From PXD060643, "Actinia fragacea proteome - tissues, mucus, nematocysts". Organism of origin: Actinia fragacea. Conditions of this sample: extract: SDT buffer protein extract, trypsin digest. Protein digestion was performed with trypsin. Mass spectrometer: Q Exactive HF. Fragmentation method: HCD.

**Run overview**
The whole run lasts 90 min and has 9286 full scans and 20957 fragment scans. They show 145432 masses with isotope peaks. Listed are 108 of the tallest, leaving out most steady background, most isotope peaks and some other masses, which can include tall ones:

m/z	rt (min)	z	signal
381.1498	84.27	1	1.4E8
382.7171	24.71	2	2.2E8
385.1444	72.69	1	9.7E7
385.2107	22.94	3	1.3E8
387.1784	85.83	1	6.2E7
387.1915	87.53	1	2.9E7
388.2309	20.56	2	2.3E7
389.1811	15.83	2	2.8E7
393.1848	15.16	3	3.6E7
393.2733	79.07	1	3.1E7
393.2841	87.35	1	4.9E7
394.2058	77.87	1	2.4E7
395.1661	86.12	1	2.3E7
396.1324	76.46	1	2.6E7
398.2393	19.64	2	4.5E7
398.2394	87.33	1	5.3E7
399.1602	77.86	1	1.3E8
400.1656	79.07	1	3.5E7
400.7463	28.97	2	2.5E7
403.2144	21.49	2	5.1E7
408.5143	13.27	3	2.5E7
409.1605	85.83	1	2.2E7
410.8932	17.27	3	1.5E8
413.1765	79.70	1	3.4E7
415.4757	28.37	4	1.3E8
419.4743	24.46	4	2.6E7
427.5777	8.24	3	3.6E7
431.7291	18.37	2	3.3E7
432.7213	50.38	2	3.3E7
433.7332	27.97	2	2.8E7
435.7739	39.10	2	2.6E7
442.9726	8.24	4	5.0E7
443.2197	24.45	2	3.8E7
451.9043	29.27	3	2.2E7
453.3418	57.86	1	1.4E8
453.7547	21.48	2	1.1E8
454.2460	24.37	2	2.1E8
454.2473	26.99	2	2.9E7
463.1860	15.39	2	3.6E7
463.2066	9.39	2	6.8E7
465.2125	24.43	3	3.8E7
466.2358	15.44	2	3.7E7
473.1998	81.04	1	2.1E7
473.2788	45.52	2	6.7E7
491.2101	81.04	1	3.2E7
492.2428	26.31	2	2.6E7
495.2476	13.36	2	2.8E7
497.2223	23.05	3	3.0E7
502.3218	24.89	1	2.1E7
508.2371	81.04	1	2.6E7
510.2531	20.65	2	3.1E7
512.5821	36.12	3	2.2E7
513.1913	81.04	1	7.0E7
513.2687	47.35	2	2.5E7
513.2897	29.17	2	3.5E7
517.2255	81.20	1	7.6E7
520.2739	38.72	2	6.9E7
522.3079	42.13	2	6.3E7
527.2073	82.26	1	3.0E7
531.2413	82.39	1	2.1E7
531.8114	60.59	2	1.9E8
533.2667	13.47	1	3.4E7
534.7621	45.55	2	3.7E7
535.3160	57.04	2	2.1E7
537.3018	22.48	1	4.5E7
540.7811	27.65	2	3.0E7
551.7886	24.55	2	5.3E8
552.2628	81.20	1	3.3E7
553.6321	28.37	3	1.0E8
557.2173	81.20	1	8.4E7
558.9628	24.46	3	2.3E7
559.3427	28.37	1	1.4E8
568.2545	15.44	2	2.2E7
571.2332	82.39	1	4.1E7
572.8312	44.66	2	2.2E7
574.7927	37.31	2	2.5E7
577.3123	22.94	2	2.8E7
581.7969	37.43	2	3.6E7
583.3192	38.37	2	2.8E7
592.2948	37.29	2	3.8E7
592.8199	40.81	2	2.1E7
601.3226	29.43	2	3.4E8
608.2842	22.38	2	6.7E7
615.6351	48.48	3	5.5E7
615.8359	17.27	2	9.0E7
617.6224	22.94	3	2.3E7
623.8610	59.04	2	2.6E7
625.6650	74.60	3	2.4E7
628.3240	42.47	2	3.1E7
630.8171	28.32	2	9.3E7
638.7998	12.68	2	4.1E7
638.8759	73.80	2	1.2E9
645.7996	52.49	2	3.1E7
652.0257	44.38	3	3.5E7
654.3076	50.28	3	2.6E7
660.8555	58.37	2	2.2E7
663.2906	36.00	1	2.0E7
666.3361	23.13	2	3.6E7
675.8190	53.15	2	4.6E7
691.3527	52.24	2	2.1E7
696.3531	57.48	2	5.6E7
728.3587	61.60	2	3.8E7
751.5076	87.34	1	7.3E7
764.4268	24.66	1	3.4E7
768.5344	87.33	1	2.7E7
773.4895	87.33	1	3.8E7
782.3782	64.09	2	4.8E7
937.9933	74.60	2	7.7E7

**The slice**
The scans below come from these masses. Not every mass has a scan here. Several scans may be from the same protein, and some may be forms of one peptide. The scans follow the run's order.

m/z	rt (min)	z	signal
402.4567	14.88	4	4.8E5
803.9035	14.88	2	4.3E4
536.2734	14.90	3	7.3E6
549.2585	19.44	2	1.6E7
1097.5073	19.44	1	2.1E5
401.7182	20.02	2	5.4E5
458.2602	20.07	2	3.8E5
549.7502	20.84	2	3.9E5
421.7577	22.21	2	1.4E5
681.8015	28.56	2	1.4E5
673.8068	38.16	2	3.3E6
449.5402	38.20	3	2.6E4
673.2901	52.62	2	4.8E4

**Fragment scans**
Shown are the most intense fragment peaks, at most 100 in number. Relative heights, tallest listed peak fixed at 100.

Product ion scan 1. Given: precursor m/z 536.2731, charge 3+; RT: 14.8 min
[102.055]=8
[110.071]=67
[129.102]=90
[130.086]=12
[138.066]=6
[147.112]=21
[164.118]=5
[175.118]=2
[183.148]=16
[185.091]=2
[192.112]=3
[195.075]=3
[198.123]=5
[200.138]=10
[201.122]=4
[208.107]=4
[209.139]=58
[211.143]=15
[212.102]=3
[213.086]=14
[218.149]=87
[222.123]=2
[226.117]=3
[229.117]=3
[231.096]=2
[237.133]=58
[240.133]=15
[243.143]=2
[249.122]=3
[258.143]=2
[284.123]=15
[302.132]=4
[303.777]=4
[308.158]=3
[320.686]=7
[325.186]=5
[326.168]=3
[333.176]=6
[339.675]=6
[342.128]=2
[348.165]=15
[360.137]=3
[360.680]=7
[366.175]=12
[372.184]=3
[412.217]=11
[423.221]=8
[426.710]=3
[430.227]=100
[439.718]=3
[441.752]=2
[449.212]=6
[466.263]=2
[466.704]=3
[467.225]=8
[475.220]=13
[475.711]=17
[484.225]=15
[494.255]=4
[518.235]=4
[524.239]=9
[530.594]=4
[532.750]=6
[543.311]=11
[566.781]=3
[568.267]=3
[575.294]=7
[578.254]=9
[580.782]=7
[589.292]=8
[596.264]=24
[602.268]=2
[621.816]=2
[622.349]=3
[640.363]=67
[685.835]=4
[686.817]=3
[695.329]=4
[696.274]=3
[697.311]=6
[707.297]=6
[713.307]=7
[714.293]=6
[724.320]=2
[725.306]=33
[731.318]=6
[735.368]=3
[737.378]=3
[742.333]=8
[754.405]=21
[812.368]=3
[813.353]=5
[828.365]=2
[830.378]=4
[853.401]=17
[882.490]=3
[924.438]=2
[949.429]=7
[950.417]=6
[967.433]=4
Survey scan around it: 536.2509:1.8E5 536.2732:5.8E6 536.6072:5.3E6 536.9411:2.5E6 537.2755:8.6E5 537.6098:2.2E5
Ion assignments: y1 +K = 147.112, y2 +A = 218.149, y3 +D = 333.176, y4 +P = 430.227, y5 +L = 543.311, y6 +P = 640.363, y6²⁺ = 320.686, y7 +N = 754.405, y8²⁺ +K = 441.752, y12²⁺ = 685.835, y13²⁺ +V = 735.368, b2 +HV = 237.133, b3 +E = 366.175, b4 +T = 467.225, b5 +E = 596.264, b6 +E = 725.306, b7 +K = 853.401, b8 +N = 967.433, b8²⁺ = 484.225, b9²⁺ +P = 532.750, b10²⁺ +L = 589.292, b12²⁺ +PD = 695.329, y1-H2O = 129.102, y1-NH3 = 130.086, y2-H2O = 200.138, y2-NH3 = 201.122, y4-H2O = 412.217, y6-H2O = 622.349, y7-NH3 = 737.378, b3-H2O = 348.165, b4-H2O = 449.212, b5-H2O = 578.254, b6-H2O = 707.297, b8-H2O = 949.429, b8-NH3 = 950.417, b8-H2O²⁺ = 475.220, b8-NH3²⁺ = 475.711, b9-NH3²⁺ = 524.239, b10-NH3²⁺ = 580.782, b12-NH3²⁺ = 686.817, a2 = 209.139, a5 = 568.267, a6 = 697.311, prec-NH3³⁺ = 530.594, int PL-CO = 183.148, int PD-CO = 185.091, int PL = 211.143, int NP = 212.102, int PD = 213.086, int VE = 229.117, int ET = 231.096, int EK-H2O = 240.133, int KN = 243.143, int EK = 258.143, int PDA = 284.123, int NPL = 325.186, int LPD = 326.168, int ETE-H2O = 342.128, int ETE = 360.137, int EKN = 372.184, int PLPD = 423.221, int PLPDA = 494.255, immonium E = 102.055, immonium H = 110.071
Match: HVETEEKNPLPDAK
Certainty: 0.99
Lower-ranked matches: none close

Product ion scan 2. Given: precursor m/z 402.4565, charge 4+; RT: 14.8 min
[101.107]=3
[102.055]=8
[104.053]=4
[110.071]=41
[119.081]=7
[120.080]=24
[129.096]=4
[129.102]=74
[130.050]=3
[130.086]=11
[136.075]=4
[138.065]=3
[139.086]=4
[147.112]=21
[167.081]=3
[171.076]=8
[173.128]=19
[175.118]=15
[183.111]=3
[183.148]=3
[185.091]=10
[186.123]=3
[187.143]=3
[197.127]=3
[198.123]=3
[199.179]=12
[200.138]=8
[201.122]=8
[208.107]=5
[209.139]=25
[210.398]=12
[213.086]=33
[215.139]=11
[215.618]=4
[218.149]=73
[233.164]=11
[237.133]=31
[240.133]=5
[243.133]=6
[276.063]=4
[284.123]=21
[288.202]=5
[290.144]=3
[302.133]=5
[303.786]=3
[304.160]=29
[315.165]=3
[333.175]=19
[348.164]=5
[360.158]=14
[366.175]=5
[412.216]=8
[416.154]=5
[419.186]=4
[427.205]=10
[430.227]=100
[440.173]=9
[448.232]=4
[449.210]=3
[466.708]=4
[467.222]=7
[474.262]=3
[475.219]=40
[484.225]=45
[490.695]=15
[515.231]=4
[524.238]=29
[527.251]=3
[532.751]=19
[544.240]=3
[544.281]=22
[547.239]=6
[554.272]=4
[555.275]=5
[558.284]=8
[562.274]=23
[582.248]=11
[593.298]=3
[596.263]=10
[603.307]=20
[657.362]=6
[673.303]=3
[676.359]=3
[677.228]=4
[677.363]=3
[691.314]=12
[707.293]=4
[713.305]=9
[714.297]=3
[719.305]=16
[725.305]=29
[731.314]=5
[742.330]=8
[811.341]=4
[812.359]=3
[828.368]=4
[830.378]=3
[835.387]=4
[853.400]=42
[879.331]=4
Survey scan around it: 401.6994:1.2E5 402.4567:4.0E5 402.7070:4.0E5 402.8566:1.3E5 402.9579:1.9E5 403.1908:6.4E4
Same neutral mass as scan 1, at another charge and at about the same time. The peaks in common include that scan's b6, b7, b8²⁺, b9²⁺, y1, y2, y3 and y4.
Ion assignments: y1 +K = 147.112, y2 +A = 218.149, y3 +D = 333.175, y4 +P = 430.227, y4²⁺ = 215.618, b2 +HV = 237.133, b3 +E = 366.175, b4 +T = 467.222, b5 +E = 596.263, b6 +E = 725.305, b7 +K = 853.400, b7²⁺ = 427.205, b8²⁺ +N = 484.225, b9²⁺ +P = 532.751, y1-H2O = 129.102, y1-NH3 = 130.086, y2-H2O = 200.138, y2-NH3 = 201.122, y3-H2O = 315.165, y4-H2O = 412.216, b3-H2O = 348.164, b4-H2O = 449.210, b6-H2O = 707.293, b7-H2O = 835.387, b8-H2O²⁺ = 475.219, b9-NH3²⁺ = 524.238, a2 = 209.139, int PD-CO = 185.091, int PD = 213.086, int PDA = 284.123, immonium K = 101.107, immonium E = 102.055, immonium H = 110.071
Match: HVETEEKNPLPDAK
Certainty: 0.99
Lower-ranked matches: none close

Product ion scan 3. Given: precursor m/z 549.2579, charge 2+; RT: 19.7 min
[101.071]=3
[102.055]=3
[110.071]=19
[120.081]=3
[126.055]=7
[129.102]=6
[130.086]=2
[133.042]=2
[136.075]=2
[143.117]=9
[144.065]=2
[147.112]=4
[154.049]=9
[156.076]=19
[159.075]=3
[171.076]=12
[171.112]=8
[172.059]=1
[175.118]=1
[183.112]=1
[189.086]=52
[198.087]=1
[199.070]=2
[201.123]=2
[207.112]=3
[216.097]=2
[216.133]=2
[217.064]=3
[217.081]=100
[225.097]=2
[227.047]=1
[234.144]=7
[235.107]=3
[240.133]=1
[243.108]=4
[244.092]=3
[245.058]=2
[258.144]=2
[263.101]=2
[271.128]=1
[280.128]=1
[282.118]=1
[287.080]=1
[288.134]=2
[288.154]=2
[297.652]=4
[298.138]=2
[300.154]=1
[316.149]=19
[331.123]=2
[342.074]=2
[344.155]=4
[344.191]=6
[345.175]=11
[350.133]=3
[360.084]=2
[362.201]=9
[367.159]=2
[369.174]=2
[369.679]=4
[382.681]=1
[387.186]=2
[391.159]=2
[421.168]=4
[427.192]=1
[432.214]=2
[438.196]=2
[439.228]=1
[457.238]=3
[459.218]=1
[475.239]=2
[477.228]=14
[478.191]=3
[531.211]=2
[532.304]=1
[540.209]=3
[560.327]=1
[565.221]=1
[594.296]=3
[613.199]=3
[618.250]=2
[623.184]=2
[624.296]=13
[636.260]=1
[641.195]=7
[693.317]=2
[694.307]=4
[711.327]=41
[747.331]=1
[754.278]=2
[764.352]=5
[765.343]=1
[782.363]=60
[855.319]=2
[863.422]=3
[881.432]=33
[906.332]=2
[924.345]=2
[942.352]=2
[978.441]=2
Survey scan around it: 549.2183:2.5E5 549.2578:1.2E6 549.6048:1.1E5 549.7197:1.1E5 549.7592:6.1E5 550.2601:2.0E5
Ion assignments: y1 +K = 147.112, y2 +S = 234.144, y3 +Q = 362.201, y4 +D = 477.228, y5 +F = 624.296, y6 +S = 711.327, y7 +A = 782.363, y8 +V = 881.432, b2 +SE = 217.081, b3 +V = 316.149, b4 +A = 387.186, y1-H2O = 129.102, y1-NH3 = 130.086, y2-H2O = 216.133, y3-H2O = 344.191, y3-NH3 = 345.175, y4-H2O = 459.218, y6-H2O = 693.317, y6-NH3 = 694.307, y7-H2O = 764.352, y7-NH3 = 765.343, y7-H2O²⁺ = 382.681, y8-H2O = 863.422, y8-H2O²⁺ = 432.214, b2-H2O = 199.070, b3-H2O = 298.138, b4-H2O = 369.174, a2 = 189.086, a3 = 288.154, int VA-CO = 143.117, int AS = 159.075, int VA = 171.112, int QS-H2O = 198.087, int SF-CO = 207.112, int QS = 216.097, int SF = 235.107, int VAS-H2O = 240.133, int DQ = 244.092, int VAS = 258.144, int FD = 263.101, int EVA = 300.154, int DQS = 331.123, int SFD = 350.133, int FDQ = 391.159, int ASFD = 421.168, int SFDQ = 478.191, immonium Q = 101.071, immonium E = 102.055, immonium F = 120.081
Match: SEVASFDQSK
Certainty: 0.99
Lower-ranked matches: none close

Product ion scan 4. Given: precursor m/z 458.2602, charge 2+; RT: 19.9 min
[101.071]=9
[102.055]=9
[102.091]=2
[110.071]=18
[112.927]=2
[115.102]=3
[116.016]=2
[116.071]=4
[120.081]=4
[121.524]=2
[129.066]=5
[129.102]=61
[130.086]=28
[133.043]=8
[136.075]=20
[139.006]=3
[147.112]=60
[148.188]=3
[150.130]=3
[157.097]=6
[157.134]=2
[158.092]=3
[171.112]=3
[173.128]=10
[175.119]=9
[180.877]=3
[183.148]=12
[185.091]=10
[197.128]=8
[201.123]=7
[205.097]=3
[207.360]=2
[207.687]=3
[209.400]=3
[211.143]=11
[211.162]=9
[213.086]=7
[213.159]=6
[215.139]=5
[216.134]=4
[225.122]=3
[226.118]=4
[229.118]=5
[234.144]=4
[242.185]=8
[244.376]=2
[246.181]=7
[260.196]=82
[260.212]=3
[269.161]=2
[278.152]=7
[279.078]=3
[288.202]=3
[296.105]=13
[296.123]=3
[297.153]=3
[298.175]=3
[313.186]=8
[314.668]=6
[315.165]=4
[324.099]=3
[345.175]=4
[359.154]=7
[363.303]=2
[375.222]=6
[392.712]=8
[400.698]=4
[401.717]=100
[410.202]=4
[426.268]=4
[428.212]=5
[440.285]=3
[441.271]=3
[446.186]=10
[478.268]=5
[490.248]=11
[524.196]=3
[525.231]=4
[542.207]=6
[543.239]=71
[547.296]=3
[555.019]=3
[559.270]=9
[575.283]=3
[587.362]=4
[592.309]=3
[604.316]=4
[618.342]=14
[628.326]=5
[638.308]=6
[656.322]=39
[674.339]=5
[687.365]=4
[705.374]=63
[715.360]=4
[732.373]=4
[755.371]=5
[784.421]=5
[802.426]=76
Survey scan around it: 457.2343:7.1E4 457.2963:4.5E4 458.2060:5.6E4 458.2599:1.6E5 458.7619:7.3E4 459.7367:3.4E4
Ion assignments: y1 +K = 147.112, y2 +I = 260.196, y3 +D = 375.222, y4 +D = 490.248, y5 +K = 618.342, y6 +S = 705.374, y7 +P = 802.426, y7²⁺ = 401.717, b2 +IP = 211.143, b3 +S = 298.175, b4 +K = 426.268, b6 +DD = 656.322, y1-H2O = 129.102, y1-NH3 = 130.086, y2-H2O = 242.185, y6-H2O = 687.365, y7-H2O = 784.421, y7-H2O²⁺ = 392.712, b6-H2O = 638.308, a2 = 183.148, a6 = 628.326, int PS-CO = 157.097, int PS = 185.091, int DI-CO = 201.123, int SK = 216.134, int DI = 229.118, int PSK = 313.186, int KDD = 359.154, int PSKD = 428.212, int SKDD = 446.186, int PSKDD = 543.239
Match: IPSKDDIK
Certainty: 0.99
Lower-ranked matches: none close

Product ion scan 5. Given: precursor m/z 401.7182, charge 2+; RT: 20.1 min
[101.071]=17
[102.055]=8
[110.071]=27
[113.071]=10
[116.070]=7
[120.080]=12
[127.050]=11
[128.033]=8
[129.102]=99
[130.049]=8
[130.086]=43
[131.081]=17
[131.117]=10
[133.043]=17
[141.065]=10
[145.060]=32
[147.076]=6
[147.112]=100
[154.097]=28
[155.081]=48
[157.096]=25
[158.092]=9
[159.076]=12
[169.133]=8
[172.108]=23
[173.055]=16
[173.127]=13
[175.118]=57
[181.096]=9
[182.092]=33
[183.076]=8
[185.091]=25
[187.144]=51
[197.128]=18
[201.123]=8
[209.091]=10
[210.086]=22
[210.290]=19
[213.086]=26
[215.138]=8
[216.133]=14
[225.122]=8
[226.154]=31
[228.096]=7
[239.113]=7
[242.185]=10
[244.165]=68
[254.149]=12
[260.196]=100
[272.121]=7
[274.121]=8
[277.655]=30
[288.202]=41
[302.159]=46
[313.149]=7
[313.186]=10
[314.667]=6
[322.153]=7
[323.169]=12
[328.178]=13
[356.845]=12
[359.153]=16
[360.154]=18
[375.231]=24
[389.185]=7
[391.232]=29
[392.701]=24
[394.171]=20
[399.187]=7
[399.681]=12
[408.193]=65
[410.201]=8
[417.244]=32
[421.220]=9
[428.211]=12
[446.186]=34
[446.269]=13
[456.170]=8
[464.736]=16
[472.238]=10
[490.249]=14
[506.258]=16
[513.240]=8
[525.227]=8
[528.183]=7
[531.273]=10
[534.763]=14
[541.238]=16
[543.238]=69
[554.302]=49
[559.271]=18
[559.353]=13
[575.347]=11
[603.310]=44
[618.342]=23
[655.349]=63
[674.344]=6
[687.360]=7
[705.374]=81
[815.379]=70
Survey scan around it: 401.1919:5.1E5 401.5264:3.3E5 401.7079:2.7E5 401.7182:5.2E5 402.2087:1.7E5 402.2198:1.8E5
Relative to scan 4, this peptide measures about 113.08 Da lighter. The peaks in common include that scan's y1, y2, y4, y5 and y6. Shifted by that mass: that scan's b3 to 185.091 (b2 here), b4 to 313.186 (b3 here), b6 to 543.238 (b5 here).
Ion assignments: y1 +K = 147.112, y2 +I = 260.196, y4 +DD = 490.249, y5 +K = 618.342, y6 +S = 705.374, b2 +PS = 185.091, b3 +K = 313.186, b4 +D = 428.211, b5 +D = 543.238, b5²⁺ = 272.121, y1-H2O = 129.102, y1-NH3 = 130.086, y2-H2O = 242.185, y4-H2O = 472.238, y6-H2O = 687.360, b4-H2O = 410.201, b5-H2O = 525.227, a2 = 157.096, int KDD = 359.153, int SKDD = 446.186
Match: PSKDDIK
Certainty: 0.99
Lower-ranked matches: none close

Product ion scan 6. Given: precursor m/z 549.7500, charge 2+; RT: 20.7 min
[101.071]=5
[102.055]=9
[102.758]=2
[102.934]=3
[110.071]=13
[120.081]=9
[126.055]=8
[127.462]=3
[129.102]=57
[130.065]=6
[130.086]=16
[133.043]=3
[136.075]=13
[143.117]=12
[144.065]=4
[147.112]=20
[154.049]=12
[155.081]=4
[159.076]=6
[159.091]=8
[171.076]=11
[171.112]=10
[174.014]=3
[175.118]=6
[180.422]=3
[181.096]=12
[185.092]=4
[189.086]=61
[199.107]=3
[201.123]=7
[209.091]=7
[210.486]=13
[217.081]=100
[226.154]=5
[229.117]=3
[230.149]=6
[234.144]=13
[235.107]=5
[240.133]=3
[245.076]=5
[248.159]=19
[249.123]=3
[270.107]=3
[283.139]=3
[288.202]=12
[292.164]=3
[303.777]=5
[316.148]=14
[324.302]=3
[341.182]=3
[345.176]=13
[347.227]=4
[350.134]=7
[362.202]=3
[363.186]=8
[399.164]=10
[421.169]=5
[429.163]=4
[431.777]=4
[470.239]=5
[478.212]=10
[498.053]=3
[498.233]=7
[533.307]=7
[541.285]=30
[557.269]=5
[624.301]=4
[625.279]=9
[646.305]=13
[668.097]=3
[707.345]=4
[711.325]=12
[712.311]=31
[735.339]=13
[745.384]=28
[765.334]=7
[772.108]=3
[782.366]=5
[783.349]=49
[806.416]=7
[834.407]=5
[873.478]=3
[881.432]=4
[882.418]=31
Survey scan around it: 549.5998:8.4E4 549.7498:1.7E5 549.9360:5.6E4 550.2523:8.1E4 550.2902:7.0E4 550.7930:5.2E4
Relative to scan 3, the neutral mass is about 0.98 Da heavier. Shared peaks include that scan's b2, b3, y1 and y2. Moved by the same mass: that scan's y3 to 363.186, y4 to 478.212, y5 to 625.279, y6 to 712.311, y7 to 783.349.
Ion assignments: y1 +K = 147.112, y2 +S = 234.144, y3 +Q(deam) = 363.186, y4 +D = 478.212, y5 +F = 625.279, y6 +S = 712.311, y7 +A = 783.349, y8 +V = 882.418, b2 +SE = 217.081, b3 +V = 316.148, y1-H2O = 129.102, y1-NH3 = 130.086, y3-H2O = 345.176, y7-H2O = 765.334, a2 = 189.086, int VA-CO = 143.117, int AS = 159.076, int VA = 171.112, int EV-CO = 201.123, int EV = 229.117, int SF = 235.107, int DQ(deam) = 245.076, int SFD = 350.134, int ASFD = 421.169, immonium E = 102.055, immonium F = 120.081
Match: SEVASFDQ(deam)SK
Certainty: 0.98
Lower-ranked matches: none close

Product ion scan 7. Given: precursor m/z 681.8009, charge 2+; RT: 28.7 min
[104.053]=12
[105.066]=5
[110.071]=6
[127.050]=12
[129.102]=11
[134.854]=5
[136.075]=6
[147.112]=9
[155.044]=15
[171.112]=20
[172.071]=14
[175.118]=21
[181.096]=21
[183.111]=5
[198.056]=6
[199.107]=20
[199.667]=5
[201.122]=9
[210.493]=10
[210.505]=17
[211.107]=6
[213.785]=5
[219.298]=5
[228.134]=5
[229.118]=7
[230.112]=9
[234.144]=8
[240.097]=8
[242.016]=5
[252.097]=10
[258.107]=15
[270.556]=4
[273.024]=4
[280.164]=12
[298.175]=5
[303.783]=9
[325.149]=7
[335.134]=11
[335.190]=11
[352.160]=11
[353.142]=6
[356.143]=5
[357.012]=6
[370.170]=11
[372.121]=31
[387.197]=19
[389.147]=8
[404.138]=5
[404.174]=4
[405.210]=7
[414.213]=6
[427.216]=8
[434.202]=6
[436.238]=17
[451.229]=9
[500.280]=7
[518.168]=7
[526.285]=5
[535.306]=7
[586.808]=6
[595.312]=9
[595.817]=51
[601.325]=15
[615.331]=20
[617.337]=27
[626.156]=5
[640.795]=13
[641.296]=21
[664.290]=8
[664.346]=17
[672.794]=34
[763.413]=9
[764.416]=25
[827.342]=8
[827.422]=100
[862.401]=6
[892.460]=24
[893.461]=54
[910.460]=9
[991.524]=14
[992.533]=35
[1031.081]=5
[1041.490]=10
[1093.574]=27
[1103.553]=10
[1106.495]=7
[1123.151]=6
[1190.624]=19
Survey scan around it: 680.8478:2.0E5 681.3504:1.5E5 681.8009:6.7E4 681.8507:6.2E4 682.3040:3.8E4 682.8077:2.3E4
Ion assignments: y1 +R = 175.118, y3 +PD = 387.197, y4 +L = 500.280, y5 +T = 601.325, y7 +PE = 827.422, y7²⁺ = 414.213, b2 +QE = 258.107, b3 +M = 389.147, y3-NH3 = 370.170, y7-H2O²⁺ = 405.210, y8-CH4SO = 910.460, b2-H2O = 240.097, b3-NH3 = 372.121, b4-H2O = 518.168, a2 = 230.112, prec-H2O²⁺ = 672.794, int TLPD = 427.216, immonium M = 104.053
Match: QEMM(ox)PETLPDR
Certainty: 0.99
Lower-ranked matches: none close
Likely also present: GNPTVEVEVTTSK [z=2] - y1 = 147.112, b2 = 172.071, y2 = 234.144, y3 = 335.190, y4 = 436.238, y5 = 535.306, y6 = 664.346, y7 = 763.413, y8 = 892.460, y9 = 991.524

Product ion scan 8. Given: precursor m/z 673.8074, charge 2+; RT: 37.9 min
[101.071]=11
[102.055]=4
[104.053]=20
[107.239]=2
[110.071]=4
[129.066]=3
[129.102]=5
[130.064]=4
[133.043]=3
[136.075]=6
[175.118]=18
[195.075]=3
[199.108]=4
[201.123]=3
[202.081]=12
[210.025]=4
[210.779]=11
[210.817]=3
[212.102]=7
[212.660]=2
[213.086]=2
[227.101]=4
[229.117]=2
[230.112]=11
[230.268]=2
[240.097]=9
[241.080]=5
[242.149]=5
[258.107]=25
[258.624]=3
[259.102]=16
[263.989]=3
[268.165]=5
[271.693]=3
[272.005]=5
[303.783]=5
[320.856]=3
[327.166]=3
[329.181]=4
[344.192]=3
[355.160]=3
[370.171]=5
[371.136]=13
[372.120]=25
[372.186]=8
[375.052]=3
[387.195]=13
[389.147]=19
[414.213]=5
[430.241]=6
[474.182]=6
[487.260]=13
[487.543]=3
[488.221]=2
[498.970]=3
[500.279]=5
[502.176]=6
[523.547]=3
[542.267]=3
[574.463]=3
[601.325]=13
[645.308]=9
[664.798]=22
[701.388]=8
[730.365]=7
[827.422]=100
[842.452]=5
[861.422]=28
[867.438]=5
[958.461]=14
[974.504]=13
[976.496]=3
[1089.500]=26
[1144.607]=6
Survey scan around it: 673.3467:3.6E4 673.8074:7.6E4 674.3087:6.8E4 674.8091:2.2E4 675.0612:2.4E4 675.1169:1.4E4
Compared with scan 7, the neutral mass is about 15.99 Da lighter. The peaks in common include that scan's b2, b3, y1, y3, y4, y5, y7 and y7²⁺.
Ion assignments: y1 +R = 175.118, y3 +PD = 387.195, y4 +L = 500.279, y5 +T = 601.325, y6 +E = 730.365, y7 +P = 827.422, y7²⁺ = 414.213, y8 +M = 958.461, y9 +M = 1089.500, b2 +QE = 258.107, b3 +M = 389.147, y3-NH3 = 370.171, b2-H2O = 240.097, b2-NH3 = 241.080, b3-H2O = 371.136, b3-NH3 = 372.120, b4-H2O = 502.176, a1 = 101.071, a2 = 230.112, prec-H2O²⁺ = 664.798, int PE-CO = 199.108, int PD = 213.086, int PE = 227.101, immonium E = 102.055, immonium M = 104.053
Match: QEMMPETLPDR
Certainty: 0.99
Lower-ranked matches: none close

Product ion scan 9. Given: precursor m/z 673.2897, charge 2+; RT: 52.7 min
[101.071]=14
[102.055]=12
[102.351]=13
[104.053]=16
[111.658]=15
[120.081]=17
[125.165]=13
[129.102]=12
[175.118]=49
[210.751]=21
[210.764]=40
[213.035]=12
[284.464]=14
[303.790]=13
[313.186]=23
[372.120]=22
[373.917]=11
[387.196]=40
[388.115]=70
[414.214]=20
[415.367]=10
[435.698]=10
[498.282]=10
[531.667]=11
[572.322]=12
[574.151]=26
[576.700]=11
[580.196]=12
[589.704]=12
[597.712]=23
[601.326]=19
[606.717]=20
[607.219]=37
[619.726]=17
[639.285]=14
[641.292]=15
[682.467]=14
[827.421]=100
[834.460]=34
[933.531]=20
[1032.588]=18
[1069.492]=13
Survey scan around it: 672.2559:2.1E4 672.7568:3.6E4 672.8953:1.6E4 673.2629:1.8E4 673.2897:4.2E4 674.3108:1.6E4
Compared with scan 7, the neutral mass is about 17.02 Da lighter. Shared peaks include that scan's y1, y3, y5, y7 and y7²⁺.
Ion assignments: y1 +R = 175.118, y3 +PD = 387.196, y5 +TL = 601.326, y7 +PE = 827.421, y7²⁺ = 414.214, b3 +(pyro)-QEM(ox) = 388.115, prec-CH4SO²⁺ = 641.292, immonium Q = 101.071, immonium E = 102.055, immonium M = 104.053
Match: (pyro)-QEM(ox)MPETLPDR
Certainty: 0.60
Lower-ranked matches: (pyro)-QEMM(ox)PETLPDR (prob. 0.35)
The doubt is over which residue is modified.

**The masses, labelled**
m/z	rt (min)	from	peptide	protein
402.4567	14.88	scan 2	HVETEEKNPLPDAK	Microtubule-associated protein futsch-like (A0A6P8ICI1)
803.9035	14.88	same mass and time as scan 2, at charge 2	HVETEEKNPLPDAK	Microtubule-associated protein futsch-like (A0A6P8ICI1)
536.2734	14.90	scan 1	HVETEEKNPLPDAK	Microtubule-associated protein futsch-like (A0A6P8ICI1)
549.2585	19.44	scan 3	SEVASFDQSK	Microtubule-associated protein futsch-like (A0A6P8ICI1)
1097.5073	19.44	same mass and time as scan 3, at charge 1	SEVASFDQSK	Microtubule-associated protein futsch-like (A0A6P8ICI1)
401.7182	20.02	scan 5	PSKDDIK	Microtubule-associated protein futsch-like (A0A6P8ICI1)
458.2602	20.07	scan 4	IPSKDDIK	Microtubule-associated protein futsch-like (A0A6P8ICI1)
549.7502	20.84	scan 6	SEVASFDQ(deam)SK	Microtubule-associated protein futsch-like (A0A6P8ICI1)
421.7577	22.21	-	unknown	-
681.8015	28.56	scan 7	QEMM(ox)PETLPDR	Microtubule-associated protein futsch-like (A0A6P8ICI1)
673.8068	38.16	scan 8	QEMMPETLPDR	Microtubule-associated protein futsch-like (A0A6P8ICI1)
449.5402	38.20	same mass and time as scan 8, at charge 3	QEMMPETLPDR	Microtubule-associated protein futsch-like (A0A6P8ICI1)
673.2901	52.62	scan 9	(pyro)-QEM(ox)MPETLPDR (site uncertain)	Microtubule-associated protein futsch-like (A0A6P8ICI1)

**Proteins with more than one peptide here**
- Scans 1, 2, 3, 4, 5, 6, 7, 8 and 9: 5 peptides of Microtubule-associated protein futsch-like (LOC116298974, A0A6P8ICI1, Actinia tenebrosa). These scans cover residues 267-287, 299-306 and 326-339 of its 348 residues.